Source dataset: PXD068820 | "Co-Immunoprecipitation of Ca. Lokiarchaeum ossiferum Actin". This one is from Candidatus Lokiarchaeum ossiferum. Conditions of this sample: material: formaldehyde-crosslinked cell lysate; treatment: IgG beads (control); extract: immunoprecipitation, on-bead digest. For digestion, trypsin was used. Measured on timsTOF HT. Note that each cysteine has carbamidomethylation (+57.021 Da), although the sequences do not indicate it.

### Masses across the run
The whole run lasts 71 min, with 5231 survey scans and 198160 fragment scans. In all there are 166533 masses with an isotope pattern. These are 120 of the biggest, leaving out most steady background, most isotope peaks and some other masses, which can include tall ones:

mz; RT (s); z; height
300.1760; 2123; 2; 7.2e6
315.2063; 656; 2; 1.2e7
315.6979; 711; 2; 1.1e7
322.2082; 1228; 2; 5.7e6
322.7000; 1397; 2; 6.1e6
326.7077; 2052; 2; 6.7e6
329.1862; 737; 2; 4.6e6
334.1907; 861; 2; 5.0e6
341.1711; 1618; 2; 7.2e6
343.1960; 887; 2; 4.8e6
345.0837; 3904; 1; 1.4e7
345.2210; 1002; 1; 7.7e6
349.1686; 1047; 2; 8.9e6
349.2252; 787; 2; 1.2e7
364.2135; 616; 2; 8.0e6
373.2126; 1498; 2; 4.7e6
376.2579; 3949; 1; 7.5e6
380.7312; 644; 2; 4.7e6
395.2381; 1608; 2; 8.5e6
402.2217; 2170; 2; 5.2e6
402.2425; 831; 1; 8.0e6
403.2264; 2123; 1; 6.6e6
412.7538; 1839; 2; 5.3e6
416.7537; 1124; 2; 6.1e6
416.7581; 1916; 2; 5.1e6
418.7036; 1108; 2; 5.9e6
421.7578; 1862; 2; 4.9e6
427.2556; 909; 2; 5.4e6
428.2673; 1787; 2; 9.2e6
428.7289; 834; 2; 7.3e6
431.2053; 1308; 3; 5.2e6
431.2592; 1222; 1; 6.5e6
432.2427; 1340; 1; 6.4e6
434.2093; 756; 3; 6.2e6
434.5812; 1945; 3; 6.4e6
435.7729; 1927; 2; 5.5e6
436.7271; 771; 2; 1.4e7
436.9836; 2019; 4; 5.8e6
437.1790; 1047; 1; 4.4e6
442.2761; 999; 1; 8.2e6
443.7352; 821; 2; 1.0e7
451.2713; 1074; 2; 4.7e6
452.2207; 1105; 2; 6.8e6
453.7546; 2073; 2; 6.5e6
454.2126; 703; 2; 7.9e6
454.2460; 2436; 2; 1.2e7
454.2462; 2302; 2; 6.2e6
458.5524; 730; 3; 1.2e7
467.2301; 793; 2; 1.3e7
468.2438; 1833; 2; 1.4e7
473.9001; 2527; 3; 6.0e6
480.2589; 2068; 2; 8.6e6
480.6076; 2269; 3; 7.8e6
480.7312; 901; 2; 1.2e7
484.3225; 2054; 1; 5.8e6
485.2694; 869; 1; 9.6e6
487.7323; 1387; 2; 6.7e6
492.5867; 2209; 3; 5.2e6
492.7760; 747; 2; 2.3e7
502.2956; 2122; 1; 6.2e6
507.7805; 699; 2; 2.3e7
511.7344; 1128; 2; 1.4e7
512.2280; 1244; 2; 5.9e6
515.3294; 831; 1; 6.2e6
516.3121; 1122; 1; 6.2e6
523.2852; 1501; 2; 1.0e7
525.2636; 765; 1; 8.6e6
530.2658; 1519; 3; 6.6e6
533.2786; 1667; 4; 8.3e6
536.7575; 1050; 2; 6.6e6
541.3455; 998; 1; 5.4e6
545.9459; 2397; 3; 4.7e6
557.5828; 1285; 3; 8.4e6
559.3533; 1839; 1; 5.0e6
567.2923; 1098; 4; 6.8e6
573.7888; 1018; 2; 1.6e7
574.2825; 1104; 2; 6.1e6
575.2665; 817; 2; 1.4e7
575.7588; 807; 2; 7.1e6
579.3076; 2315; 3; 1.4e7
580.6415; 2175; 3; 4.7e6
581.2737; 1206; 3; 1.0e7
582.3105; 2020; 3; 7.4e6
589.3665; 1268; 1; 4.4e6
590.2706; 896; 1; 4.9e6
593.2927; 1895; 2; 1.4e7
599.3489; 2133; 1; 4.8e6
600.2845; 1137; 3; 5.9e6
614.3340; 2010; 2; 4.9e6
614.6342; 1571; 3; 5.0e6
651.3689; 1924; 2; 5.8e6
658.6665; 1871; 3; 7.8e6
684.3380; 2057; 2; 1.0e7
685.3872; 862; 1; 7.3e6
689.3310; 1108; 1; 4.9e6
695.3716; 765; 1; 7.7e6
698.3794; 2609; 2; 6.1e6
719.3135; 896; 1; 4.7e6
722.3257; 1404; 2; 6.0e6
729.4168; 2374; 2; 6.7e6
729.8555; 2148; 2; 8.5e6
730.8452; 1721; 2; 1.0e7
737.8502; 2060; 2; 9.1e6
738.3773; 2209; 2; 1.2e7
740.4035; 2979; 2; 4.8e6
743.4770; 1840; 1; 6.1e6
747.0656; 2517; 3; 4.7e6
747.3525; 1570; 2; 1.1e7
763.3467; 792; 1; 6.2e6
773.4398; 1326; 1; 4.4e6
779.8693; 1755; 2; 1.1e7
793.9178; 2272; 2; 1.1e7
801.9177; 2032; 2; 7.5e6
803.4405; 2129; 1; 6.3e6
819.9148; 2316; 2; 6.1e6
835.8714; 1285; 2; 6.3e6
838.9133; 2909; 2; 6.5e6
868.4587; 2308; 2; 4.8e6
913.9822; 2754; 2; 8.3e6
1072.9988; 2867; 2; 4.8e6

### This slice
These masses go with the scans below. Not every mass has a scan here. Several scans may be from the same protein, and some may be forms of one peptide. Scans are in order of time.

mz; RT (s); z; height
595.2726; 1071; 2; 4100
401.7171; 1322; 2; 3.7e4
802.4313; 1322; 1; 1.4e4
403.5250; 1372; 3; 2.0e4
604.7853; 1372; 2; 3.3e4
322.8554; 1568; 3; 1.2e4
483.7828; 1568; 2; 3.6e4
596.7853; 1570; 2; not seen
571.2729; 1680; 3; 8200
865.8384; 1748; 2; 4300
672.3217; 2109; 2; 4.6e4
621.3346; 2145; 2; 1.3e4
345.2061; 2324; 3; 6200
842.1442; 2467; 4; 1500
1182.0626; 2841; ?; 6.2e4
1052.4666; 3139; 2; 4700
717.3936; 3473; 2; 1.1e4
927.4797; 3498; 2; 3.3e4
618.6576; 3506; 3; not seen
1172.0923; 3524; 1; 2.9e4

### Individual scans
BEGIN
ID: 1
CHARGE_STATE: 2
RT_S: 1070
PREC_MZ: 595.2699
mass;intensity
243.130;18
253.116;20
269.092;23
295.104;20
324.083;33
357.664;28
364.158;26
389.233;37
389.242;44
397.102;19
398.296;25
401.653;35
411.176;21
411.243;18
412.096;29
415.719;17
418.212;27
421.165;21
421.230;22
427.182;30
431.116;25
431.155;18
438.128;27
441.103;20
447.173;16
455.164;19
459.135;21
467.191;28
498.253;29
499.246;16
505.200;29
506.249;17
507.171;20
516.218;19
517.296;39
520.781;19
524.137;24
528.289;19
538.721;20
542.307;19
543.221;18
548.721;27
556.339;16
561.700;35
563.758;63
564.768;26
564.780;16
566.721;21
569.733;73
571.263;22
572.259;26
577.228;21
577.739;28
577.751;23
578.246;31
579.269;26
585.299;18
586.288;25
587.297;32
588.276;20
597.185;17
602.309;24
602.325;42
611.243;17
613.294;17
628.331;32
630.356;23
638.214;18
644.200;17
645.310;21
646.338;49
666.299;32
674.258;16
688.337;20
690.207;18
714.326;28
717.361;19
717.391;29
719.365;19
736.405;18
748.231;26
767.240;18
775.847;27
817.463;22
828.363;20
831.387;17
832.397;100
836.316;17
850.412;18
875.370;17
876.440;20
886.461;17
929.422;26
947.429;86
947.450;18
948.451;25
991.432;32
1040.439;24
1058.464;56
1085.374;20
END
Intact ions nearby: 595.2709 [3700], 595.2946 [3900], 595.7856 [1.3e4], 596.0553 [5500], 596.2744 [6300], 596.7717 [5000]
Candidates:
1. NQDDAEQLEK, probability 99%
Marked peaks:
y_7	832.397
y_8	947.429
y_9-NH3	1058.464
y_5	646.338
y_3	389.242
y_4	517.296
y_5-H2O	628.331
y_6	717.391
y_8-H2O	929.422

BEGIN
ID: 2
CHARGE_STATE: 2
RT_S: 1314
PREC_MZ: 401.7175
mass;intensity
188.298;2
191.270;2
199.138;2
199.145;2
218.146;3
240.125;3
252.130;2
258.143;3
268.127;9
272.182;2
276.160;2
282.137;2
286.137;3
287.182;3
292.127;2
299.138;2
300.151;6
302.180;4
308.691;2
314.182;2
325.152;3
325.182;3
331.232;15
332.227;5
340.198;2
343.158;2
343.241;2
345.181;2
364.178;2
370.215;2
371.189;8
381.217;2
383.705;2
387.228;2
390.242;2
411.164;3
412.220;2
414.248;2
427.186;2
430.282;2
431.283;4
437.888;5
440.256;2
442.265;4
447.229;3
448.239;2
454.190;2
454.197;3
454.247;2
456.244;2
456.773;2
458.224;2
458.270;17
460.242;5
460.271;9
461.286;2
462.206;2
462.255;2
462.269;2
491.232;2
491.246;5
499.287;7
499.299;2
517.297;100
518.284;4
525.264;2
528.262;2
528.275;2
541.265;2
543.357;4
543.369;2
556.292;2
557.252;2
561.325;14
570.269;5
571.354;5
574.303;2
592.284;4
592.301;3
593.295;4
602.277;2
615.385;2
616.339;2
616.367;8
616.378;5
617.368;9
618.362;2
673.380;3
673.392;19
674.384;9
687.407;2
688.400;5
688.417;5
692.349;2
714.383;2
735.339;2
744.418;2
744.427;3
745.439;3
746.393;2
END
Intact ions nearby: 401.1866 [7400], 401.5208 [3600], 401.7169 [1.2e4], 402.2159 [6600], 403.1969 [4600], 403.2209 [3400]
Candidates:
1. EGVGELAK, probability 99%
Marked peaks:
y_5	517.297
y_7	673.392
y_3	331.232
y_4	460.271
b_3-H2O	268.127
y_6	616.367
int. GELA	371.189
y_5-H2O	499.287
int. GEL	300.151
y_4-H2O	442.265
b_4-H2O	325.152
y_2	218.146
b_3	286.137
a_3	258.143
y_6++	308.691
b_5-H2O	454.190
b_4	343.158

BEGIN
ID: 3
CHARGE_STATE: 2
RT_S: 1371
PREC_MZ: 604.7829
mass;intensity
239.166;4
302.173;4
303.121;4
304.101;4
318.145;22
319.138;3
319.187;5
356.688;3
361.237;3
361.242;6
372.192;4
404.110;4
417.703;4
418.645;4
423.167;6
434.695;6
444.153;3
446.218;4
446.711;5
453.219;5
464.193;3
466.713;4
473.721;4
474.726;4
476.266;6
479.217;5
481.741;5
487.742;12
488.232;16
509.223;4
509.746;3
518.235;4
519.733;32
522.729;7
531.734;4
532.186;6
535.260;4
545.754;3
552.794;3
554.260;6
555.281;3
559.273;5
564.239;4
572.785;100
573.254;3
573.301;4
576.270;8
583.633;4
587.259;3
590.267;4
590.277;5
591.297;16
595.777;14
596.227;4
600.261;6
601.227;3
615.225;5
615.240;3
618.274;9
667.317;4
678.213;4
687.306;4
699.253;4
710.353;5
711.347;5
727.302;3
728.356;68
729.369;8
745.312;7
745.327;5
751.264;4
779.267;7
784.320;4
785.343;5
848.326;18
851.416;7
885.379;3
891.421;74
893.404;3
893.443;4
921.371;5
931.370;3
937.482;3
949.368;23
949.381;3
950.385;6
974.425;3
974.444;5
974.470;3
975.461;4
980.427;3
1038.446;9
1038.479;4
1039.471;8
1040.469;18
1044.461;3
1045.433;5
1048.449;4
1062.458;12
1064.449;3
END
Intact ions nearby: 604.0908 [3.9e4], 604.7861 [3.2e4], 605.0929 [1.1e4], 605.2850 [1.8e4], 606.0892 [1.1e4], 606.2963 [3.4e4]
Candidates:
1. GIM[Oxidation]YHDDTIK, probability 99%
Marked peaks:
precursor-CH4SO++	572.785
y_7	891.421
y_6	728.356
y_8++	519.733
b_8	949.368
b_3	318.145
b_7	848.326
y_5	591.297
precursor-H2O++	595.777
b_9	1062.458
y_8	1038.446
b_5	618.274
y_9++	576.270
b_9-H2O++	522.729
y_3	361.242
b_5-H2O	600.261
y_4	476.266
y_6-H2O	710.353
a_8	921.371
a_5	590.277
y_7++	446.218
b_7-CH4SO	784.320
b_9++	531.734
b_9-H2O	1044.461
b_8-H2O	931.370

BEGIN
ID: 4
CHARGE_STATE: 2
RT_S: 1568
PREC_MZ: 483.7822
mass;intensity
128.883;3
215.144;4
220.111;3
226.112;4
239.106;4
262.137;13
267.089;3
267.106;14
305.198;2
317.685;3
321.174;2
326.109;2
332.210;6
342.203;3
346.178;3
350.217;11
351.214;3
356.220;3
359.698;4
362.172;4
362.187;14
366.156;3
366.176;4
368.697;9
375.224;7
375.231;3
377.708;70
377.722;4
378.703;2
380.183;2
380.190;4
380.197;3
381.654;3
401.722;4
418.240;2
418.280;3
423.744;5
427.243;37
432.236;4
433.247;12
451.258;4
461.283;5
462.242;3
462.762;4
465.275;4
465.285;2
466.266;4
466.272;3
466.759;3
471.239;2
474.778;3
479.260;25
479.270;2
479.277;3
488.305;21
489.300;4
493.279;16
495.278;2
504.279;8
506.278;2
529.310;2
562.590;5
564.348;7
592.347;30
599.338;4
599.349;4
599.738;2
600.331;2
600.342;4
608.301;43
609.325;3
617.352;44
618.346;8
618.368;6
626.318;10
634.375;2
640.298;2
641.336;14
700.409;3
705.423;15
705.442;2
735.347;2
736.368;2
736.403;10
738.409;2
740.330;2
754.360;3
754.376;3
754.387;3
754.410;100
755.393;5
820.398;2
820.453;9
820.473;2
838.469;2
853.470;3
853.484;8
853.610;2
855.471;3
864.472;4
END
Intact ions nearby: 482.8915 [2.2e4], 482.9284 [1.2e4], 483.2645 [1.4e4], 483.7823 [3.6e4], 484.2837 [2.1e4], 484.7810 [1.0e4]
Candidates:
1. LVHELIDK, probability 99%
Marked peaks:
y_6	754.410
y_6++	377.708
y_5	617.352
y_7++	427.243
b_5	592.347
b_4	479.260
y_4	488.305
int. HELI	493.279
b_6	705.423
int. HE	267.106
y_2	262.137
b_3	350.217
y_6-H2O	736.403
y_6-H2O++	368.697
b_7	820.453
y_7	853.484
y_3	375.224
a_5	564.348
b_3-H2O	332.210
int. HEL	380.190
int. VHE	366.176
b_7-H2O++	401.722
y_5-H2O	599.338
precursor-H2O++	474.778
int. ELI	356.220
int. LID	342.203
y_7-H2O++	418.240
y_5-NH3	600.331

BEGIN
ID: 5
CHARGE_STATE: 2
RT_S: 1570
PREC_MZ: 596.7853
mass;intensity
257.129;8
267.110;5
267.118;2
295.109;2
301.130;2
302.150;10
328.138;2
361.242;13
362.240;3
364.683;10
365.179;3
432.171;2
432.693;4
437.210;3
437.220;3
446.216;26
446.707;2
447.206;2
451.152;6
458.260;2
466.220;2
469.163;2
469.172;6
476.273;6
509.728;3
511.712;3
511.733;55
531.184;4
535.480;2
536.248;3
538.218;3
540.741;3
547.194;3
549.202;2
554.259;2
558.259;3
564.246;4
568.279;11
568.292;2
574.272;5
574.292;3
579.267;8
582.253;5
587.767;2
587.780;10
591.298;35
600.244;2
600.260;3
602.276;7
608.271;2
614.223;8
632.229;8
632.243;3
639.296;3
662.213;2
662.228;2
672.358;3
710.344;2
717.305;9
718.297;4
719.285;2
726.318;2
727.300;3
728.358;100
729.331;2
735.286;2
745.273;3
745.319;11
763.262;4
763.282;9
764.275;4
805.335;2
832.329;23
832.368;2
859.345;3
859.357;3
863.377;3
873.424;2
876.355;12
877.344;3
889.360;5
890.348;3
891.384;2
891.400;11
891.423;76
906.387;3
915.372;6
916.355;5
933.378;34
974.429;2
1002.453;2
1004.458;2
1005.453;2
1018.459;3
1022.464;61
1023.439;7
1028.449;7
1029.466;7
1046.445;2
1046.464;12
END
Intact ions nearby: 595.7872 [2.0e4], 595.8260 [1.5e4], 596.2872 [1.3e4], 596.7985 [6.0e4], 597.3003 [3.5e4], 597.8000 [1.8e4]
Against scan 3, this peptide measures about 16.00 Da lighter. The peaks in common include that scan's y_3, y_4, y_5, y_6, y_7 and y_7++. Moved by the same mass: that scan's b_3 to 302.150, b_5 to 602.276, b_7 to 832.329, b_8 to 933.378, b_9 to 1046.464.
Candidates:
1. GIMYHDDTIK, probability 99%
Marked peaks:
y_6	728.358
y_7	891.423
y_8	1022.464
y_8++	511.733
y_5	591.298
b_8	933.378
y_7++	446.216
b_7	832.329
y_3	361.242
b_9	1046.464
y_9++	568.279
b_3	302.150
precursor-H2O++	587.780
y_6++	364.683
b_6	717.305
b_5	602.276
b_9-H2O	1028.449
b_8-H2O	915.372
y_4	476.273
y_5-NH3	574.272
int. YHDD	531.184
int. MYHD	547.194
y_7-H2O++	437.210
int. MY-CO	267.118
y_8-H2O 13C	1005.453
b_4-H2O	447.206
y_8-H2O	1004.458
int. MYH	432.171
int. MY	295.109
y_4-H2O	458.260
int. YH	301.130
y_6-H2O	710.344

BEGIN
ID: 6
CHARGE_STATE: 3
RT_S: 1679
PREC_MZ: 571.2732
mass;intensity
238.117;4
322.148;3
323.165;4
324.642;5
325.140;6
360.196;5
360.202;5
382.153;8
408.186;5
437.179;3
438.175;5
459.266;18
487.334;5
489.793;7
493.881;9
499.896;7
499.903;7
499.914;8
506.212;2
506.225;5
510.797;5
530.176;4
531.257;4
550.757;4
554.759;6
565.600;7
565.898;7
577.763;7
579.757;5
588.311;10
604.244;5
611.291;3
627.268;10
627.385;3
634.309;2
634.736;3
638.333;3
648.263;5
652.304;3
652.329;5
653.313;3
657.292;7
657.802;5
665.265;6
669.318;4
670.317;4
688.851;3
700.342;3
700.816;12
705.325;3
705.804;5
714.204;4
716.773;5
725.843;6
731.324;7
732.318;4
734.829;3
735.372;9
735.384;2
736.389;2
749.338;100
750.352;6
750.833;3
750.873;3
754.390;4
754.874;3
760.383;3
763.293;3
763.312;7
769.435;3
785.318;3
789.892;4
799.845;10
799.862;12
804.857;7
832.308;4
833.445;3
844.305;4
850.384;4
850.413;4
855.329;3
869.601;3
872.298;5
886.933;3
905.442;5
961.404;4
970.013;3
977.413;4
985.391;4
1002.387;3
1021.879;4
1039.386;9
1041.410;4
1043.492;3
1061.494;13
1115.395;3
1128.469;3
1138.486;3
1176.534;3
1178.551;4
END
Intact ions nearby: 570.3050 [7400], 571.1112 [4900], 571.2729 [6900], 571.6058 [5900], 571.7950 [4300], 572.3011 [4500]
Candidates:
1. ITPSHDPNDFEVGQR, probability 99%
Marked peaks:
y_13++	749.338
y_4	459.266
y_9	1061.494
y_12++	700.816
y_14++	799.862
y_5	588.311
b_11++	627.268
y_11++	657.292
y_13+++	499.896
precursor-NH3+++	565.600
y_10-H2O++	579.757
y_3	360.196
y_7	850.413
y_9++	531.257
b_9	977.413
b_13++	705.325
int. PSHD	437.179
int. PSH	322.148
y_9-H2O	1043.492
y_10	1176.534
y_6	735.384

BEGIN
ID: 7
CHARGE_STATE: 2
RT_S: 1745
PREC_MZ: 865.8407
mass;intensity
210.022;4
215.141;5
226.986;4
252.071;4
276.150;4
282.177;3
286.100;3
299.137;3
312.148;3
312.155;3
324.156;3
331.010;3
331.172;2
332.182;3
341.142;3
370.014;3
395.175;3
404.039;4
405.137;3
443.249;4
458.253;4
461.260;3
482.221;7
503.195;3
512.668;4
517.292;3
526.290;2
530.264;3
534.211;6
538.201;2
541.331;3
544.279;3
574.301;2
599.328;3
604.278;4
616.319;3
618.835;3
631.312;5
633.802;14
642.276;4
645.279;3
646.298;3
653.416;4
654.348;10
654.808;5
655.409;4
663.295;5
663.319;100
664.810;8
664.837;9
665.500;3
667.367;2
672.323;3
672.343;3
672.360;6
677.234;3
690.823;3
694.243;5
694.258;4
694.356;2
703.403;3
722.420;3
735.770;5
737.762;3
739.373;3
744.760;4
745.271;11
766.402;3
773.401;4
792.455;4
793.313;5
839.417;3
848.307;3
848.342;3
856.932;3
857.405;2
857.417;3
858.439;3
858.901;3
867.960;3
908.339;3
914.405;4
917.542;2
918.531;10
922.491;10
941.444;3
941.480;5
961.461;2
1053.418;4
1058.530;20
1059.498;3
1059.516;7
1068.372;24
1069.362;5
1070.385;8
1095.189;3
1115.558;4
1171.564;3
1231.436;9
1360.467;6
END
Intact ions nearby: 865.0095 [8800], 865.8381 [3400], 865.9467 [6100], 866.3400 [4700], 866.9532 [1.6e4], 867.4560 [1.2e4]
Candidates:
1. ELQEYCDVCEDDR, probability 99%
Marked peaks:
y_8	1068.372
y_9	1231.436
b_4-H2O	482.221
y_4	534.211
y_10	1360.467
y_11-H2O++	735.770
y_6	793.313
b_5	663.295
y_5	694.243
a_2	215.141
y_11++	744.760
y_7	908.339
b_5-H2O	645.279

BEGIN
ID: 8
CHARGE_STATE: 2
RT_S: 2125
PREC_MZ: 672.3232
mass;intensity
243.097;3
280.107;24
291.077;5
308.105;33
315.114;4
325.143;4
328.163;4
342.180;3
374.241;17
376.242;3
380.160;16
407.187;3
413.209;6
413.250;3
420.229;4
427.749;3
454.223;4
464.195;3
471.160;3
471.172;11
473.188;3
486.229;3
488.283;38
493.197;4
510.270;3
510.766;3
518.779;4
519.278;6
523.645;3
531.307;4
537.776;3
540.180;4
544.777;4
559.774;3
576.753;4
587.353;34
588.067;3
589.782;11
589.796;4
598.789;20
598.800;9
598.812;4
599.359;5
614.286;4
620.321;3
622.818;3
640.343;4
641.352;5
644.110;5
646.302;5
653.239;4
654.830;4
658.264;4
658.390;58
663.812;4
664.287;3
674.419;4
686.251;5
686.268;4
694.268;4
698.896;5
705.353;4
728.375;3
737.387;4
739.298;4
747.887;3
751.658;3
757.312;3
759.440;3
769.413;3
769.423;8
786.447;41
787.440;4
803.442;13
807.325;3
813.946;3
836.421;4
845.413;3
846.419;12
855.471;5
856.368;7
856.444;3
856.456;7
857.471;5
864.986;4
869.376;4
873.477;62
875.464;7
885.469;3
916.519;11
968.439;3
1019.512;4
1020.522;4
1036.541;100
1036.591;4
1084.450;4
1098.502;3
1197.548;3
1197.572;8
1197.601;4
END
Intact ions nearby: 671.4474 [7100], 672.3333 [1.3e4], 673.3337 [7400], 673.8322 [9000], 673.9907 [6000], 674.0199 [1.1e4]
Candidates:
1. FCYSQAVNNIK, probability 99%
Marked peaks:
y_9	1036.541
y_8	873.477
y_6	658.390
y_7	786.447
y_4	488.283
y_5	587.353
b_2	308.105
a_2	280.107
y_10++	598.789
y_3	374.241
y_10-H2O++	589.782
b_3	471.172
y_7-NH3	769.423
b_7	856.368
y_8-NH3	856.456
y_6-NH3	641.352
y_8-H2O	855.471
y_9-NH3 13C	1020.522
b_6-H2O	739.298
y_9-NH3	1019.512
y_9++	518.779
b_5	686.268
precursor-NH3++	663.812
b_9	1084.450
int. VNN	328.163
a_5	658.264
b_6	757.312
y_9-NH3++	510.270
b_10	1197.548
int. NNI	342.180

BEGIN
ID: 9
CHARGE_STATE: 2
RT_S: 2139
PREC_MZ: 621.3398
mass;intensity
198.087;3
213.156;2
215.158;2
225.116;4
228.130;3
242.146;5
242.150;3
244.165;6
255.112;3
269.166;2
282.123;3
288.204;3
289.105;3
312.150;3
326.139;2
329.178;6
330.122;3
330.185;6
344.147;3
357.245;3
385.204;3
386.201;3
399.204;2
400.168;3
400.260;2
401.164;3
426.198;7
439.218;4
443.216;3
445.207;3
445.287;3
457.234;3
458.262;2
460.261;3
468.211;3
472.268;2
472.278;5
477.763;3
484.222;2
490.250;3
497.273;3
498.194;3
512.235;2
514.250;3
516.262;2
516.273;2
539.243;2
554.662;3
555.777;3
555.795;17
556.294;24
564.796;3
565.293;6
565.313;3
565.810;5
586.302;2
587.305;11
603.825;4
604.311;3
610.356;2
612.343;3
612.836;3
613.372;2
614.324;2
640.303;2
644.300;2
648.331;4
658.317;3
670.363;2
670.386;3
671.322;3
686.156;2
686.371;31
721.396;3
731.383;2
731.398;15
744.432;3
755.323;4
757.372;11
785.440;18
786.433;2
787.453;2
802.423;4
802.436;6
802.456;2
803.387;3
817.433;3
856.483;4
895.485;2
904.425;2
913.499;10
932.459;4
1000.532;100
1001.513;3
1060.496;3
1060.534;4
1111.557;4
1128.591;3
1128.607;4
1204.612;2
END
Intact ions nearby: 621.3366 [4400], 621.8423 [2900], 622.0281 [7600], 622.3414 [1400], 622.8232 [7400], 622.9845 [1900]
Candidates:
1. IQSGAVVDDLPK, probability 99%
Marked peaks:
y_10	1000.532
y_6	686.371
y_11-NH3++	556.294
y_7	785.440
y_11-H2O++	555.795
y_5	587.305
y_9	913.499
y_2	244.165
b_3	329.178
y_4	472.278
y_11-NH3	1111.557
y_8	856.483
int. DDL	344.147
int. VDDL	443.216
precursor-NH3++	612.836
b_3-NH3	312.150
y_3	357.245
y_11++	564.796
b_4	386.201
precursor-H2O++	612.343
b_2	242.150
b_5	457.234
y_11	1128.591
y_9-H2O	895.485

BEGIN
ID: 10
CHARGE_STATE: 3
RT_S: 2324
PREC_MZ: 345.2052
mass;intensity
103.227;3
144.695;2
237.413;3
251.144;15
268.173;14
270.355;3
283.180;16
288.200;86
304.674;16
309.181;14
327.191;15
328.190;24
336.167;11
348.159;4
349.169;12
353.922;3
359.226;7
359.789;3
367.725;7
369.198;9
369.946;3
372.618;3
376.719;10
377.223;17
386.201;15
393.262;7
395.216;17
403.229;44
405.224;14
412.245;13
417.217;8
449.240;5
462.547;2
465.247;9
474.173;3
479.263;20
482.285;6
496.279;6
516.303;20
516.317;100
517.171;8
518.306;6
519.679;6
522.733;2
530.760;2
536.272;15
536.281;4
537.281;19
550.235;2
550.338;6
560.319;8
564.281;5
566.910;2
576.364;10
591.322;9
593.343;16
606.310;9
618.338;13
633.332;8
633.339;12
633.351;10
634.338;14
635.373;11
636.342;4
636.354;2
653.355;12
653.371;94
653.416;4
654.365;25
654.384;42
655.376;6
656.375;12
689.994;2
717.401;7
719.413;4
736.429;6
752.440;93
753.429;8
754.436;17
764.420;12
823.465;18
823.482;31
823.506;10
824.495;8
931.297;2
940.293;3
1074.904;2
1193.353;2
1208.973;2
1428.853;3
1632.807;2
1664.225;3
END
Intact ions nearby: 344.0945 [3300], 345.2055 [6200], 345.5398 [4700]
Candidates:
1. IPAVHLDIR, probability 90%
Marked peaks:
y_4	516.317
y_5	653.371
y_6	752.440
y_2	288.200
y_3	403.229
y_7	823.482
int. HLDI	479.263
y_5++	327.191
y_3-NH3	386.201
int. PAVH	405.224
y_7++	412.245
y_5-H2O	635.373
y_6++	376.719
int. VHLD	465.247
int. PAVHLD	633.332
y_6-H2O++	367.725
b_5	518.306
y_5-NH3	636.342

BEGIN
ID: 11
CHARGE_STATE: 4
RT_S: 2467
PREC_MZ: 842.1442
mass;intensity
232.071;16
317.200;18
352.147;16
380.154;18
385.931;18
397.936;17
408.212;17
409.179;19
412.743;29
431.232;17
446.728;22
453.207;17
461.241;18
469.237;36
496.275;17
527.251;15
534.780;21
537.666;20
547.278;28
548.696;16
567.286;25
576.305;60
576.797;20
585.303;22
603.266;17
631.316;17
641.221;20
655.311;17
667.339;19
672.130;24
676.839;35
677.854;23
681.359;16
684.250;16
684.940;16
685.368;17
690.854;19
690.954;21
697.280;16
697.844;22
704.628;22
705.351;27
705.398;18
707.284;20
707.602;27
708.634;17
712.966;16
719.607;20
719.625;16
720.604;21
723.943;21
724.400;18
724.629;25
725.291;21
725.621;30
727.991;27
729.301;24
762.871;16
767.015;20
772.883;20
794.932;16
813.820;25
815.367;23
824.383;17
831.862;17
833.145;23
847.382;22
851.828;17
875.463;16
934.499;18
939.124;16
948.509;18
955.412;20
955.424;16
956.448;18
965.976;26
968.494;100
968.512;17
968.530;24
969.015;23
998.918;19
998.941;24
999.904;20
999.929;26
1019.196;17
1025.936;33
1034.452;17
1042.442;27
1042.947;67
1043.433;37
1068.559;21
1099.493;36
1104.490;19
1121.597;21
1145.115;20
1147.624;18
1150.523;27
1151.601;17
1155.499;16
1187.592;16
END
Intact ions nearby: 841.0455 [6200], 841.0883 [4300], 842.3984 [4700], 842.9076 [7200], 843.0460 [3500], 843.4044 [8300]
Candidates: no reliable match

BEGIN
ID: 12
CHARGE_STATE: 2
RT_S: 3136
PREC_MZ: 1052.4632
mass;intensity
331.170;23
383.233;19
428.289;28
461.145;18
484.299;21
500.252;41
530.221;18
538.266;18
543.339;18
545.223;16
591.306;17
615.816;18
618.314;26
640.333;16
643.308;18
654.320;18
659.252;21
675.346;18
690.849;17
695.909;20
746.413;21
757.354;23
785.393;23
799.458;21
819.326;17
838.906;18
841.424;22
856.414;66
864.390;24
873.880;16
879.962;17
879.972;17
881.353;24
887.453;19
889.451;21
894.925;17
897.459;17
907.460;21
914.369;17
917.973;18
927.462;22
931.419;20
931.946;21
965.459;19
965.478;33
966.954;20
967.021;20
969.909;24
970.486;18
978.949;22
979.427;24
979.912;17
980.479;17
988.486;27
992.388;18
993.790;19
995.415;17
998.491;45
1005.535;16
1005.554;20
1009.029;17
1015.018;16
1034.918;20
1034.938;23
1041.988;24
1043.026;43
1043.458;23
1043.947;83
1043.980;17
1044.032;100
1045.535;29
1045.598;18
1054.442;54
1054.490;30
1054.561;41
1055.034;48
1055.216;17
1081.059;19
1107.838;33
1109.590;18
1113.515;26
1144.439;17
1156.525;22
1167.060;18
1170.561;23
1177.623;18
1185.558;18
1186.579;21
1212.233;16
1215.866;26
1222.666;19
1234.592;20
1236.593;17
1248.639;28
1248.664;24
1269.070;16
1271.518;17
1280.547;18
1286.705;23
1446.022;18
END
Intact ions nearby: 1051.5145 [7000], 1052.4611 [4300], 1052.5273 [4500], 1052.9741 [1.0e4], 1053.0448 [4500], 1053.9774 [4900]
Candidates:
1. FHDGSDFNADDVVFTFDR, probability 60%
2. none of these, probability 40%
Marked peaks:
precursor-NH3++	1043.947
y_8	998.491
y_9	1113.515
y_17-H2O++	969.909
precursor-H2O++	1043.458
b_6	659.252
y_4	538.266
y_8-H2O	980.479

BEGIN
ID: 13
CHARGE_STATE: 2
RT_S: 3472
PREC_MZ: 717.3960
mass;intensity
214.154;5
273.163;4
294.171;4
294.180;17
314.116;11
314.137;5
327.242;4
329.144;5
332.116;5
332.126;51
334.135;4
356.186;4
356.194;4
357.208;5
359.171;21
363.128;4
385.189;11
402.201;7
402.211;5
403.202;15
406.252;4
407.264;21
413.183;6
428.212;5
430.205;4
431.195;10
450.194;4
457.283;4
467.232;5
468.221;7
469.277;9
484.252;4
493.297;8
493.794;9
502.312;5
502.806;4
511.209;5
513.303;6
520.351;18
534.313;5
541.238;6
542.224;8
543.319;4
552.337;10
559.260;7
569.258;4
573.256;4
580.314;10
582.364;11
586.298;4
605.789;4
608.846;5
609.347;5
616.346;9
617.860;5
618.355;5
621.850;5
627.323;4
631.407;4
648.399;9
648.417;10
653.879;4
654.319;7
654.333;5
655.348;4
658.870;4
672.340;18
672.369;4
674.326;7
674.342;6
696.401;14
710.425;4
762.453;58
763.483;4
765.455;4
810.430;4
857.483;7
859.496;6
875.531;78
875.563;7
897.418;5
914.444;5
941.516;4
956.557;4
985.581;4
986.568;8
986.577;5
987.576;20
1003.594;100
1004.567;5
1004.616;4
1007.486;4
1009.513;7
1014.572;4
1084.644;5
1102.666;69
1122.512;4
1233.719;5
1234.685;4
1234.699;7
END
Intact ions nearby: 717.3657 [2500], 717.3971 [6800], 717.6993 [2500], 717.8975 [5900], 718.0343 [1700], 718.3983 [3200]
Candidates:
1. EAMVQLNQLLFK, probability 99%
Marked peaks:
y_8	1003.594
y_7	875.531
y_9	1102.666
y_6	762.453
b_3	332.126
y_3	407.264
b_6	672.340
y_4	520.351
y_2	294.180
a_4	403.202
b_3-H2O	314.116
b_4	431.195
y_5	648.417
int. LNQL	469.277
y_8-NH3++	493.794
b_5-NH3	542.224
y_8-NH3	986.568
b_5	559.260
b_9-H2O	1009.513
b_5-H2O	541.238
b_4-H2O	413.183
y_10-NH3++ 13C	609.347
y_10	1233.719
b_6-H2O	654.333
b_8	914.444
b_8-NH3	897.418
y_10-NH3++	608.846
int. QLN	356.194
int. QLNQ	484.252
y_9-NH3++	543.319

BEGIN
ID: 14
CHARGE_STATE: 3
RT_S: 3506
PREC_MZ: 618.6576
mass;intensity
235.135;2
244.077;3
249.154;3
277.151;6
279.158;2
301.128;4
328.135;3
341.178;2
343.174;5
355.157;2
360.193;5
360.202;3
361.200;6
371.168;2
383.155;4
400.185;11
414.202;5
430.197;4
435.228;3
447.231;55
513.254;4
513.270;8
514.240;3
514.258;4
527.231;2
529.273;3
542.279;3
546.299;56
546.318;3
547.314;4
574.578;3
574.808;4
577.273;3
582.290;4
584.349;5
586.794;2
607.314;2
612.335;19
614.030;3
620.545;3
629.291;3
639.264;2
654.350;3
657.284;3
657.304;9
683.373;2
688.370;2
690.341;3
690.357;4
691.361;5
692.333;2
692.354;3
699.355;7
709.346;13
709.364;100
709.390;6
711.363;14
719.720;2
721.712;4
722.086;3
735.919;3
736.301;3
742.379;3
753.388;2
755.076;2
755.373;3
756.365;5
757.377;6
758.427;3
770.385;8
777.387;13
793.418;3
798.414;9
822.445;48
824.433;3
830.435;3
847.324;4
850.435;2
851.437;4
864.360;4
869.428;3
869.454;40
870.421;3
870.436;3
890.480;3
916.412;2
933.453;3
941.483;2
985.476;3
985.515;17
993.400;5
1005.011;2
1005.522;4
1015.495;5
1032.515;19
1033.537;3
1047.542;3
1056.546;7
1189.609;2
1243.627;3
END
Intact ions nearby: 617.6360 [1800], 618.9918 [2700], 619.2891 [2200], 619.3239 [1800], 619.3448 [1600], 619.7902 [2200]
Candidates:
1. VIDQGVWAYLYVSNAR, probability 99%
Marked peaks:
y_6	709.364
y_5	546.299
y_4	447.231
y_7	822.445
b_8	869.454
b_9	1032.515
b_6	612.335
y_8	985.515
int. DQGV	400.185
b_7	798.414
b_5	513.270
y_9	1056.546
b_9-NH3	1015.495
y_3-NH3	343.174
int. IDQG	414.202
b_8-H2O	851.437
y_3	360.202
y_5-NH3	529.273
y_15-NH3++	869.428
y_13-NH3++	755.373
y_6-NH3	692.333

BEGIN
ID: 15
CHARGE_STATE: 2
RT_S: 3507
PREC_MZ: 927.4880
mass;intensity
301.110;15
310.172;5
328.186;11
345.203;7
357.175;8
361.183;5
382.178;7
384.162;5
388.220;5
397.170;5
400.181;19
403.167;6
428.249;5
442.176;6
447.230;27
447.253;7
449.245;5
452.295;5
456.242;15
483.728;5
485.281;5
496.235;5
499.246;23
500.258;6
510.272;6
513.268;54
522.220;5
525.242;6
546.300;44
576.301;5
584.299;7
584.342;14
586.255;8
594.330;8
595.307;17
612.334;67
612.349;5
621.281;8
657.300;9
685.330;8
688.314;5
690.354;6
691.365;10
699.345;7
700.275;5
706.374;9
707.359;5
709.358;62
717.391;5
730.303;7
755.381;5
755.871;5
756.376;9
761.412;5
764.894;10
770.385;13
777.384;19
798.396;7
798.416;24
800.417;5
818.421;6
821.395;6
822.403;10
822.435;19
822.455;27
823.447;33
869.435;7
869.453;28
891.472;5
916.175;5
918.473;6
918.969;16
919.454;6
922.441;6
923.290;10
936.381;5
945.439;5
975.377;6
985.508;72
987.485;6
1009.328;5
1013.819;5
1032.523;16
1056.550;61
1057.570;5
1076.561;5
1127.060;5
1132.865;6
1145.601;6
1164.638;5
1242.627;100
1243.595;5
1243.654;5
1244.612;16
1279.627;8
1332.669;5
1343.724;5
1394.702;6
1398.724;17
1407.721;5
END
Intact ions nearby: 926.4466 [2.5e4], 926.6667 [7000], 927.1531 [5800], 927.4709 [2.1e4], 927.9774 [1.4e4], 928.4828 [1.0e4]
The same neutral mass as scan 14, in a different charge state and at about the same time. Recurring here: that scan's b_8, b_9, y_4, y_5, y_6, y_7, y_8 and y_9.
Candidates:
1. VIDQGVWAYLYVSNAR, probability 99%
Marked peaks:
y_10	1242.627
y_8	985.508
b_6	612.334
y_6	709.358
y_9	1056.550
b_5	513.268
y_5	546.300
b_8	869.453
y_4	447.230
y_7	822.455
b_7	798.416
int. DQGV	400.181
y_12	1398.724
b_6-NH3	595.307
b_9	1032.523
precursor-NH3++	918.969
b_4	456.242
a_6	584.342
b_3	328.186
b_6-H2O	594.330
int. IDQ	357.175
y_15-NH3++	869.435
y_14++	821.395
precursor-H2O++	918.473
b_10	1145.601
a_4	428.249
b_12	1407.721
b_3-H2O	310.172
b_5-NH3	496.235
y_13-NH3++	755.381

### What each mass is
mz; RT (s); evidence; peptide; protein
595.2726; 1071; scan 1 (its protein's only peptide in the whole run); NQDDAEQLEK; Leucine--tRNA ligase (A0ABY6HMU5) (rests on one peptide)
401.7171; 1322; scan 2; EGVGELAK; Solute-binding protein family 5 domain-containing protein (A0ABY6HPX9)
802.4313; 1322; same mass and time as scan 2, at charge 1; EGVGELAK; Solute-binding protein family 5 domain-containing protein (A0ABY6HPX9)
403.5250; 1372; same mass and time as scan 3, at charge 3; GIM[Oxidation]YHDDTIK; Solute-binding protein family 5 domain-containing protein (A0ABY6HPX9)
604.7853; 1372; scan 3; GIM[Oxidation]YHDDTIK; Solute-binding protein family 5 domain-containing protein (A0ABY6HPX9)
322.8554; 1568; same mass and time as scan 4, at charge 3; LVHELIDK; Uncharacterized protein (A0ABY6HJX2)
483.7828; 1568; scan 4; LVHELIDK; Uncharacterized protein (A0ABY6HJX2)
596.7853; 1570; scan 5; GIMYHDDTIK; Solute-binding protein family 5 domain-containing protein (A0ABY6HPX9)
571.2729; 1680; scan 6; ITPSHDPNDFEVGQR; Valine--tRNA ligase (A0ABY6HSJ9)
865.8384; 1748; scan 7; ELQEYCDVCEDDR; Uncharacterized protein (A0ABY6HJX2)
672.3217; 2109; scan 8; FCYSQAVNNIK; Uncharacterized protein (A0ABY6HJX2)
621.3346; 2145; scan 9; IQSGAVVDDLPK; Uncharacterized protein (A0ABY6HJX2)
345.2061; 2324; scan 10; IPAVHLDIR; Uncharacterized protein (A0ABY6HJX2)
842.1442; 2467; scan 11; no label; -
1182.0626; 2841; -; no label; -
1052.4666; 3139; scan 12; FHDGSDFNADDVVFTFDR (uncertain); Solute-binding protein family 5 domain-containing protein (A0ABY6HPX9), if the peptide is right
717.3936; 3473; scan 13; EAMVQLNQLLFK; Uncharacterized protein (A0ABY6HJX2)
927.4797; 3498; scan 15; VIDQGVWAYLYVSNAR; Solute-binding protein family 5 domain-containing protein (A0ABY6HPX9)
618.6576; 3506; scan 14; VIDQGVWAYLYVSNAR; Solute-binding protein family 5 domain-containing protein (A0ABY6HPX9)
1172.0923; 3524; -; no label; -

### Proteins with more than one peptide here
- Scans 2, 3, 5, 14 and 15: 3 peptides of Solute-binding protein family 5 domain-containing protein (NEF87_000722, A0ABY6HPX9). These scans cover residues 345-354, 417-424 and 522-537 of its 596 residues. Scan 12 may belong here too.
- Scans 4, 7, 8, 9, 10 and 13: 6 peptides of Uncharacterized protein (NEF87_000115, A0ABY6HJX2). These scans cover residues 20-44, 63-85, 129-136 and 139-147 of its 325 residues.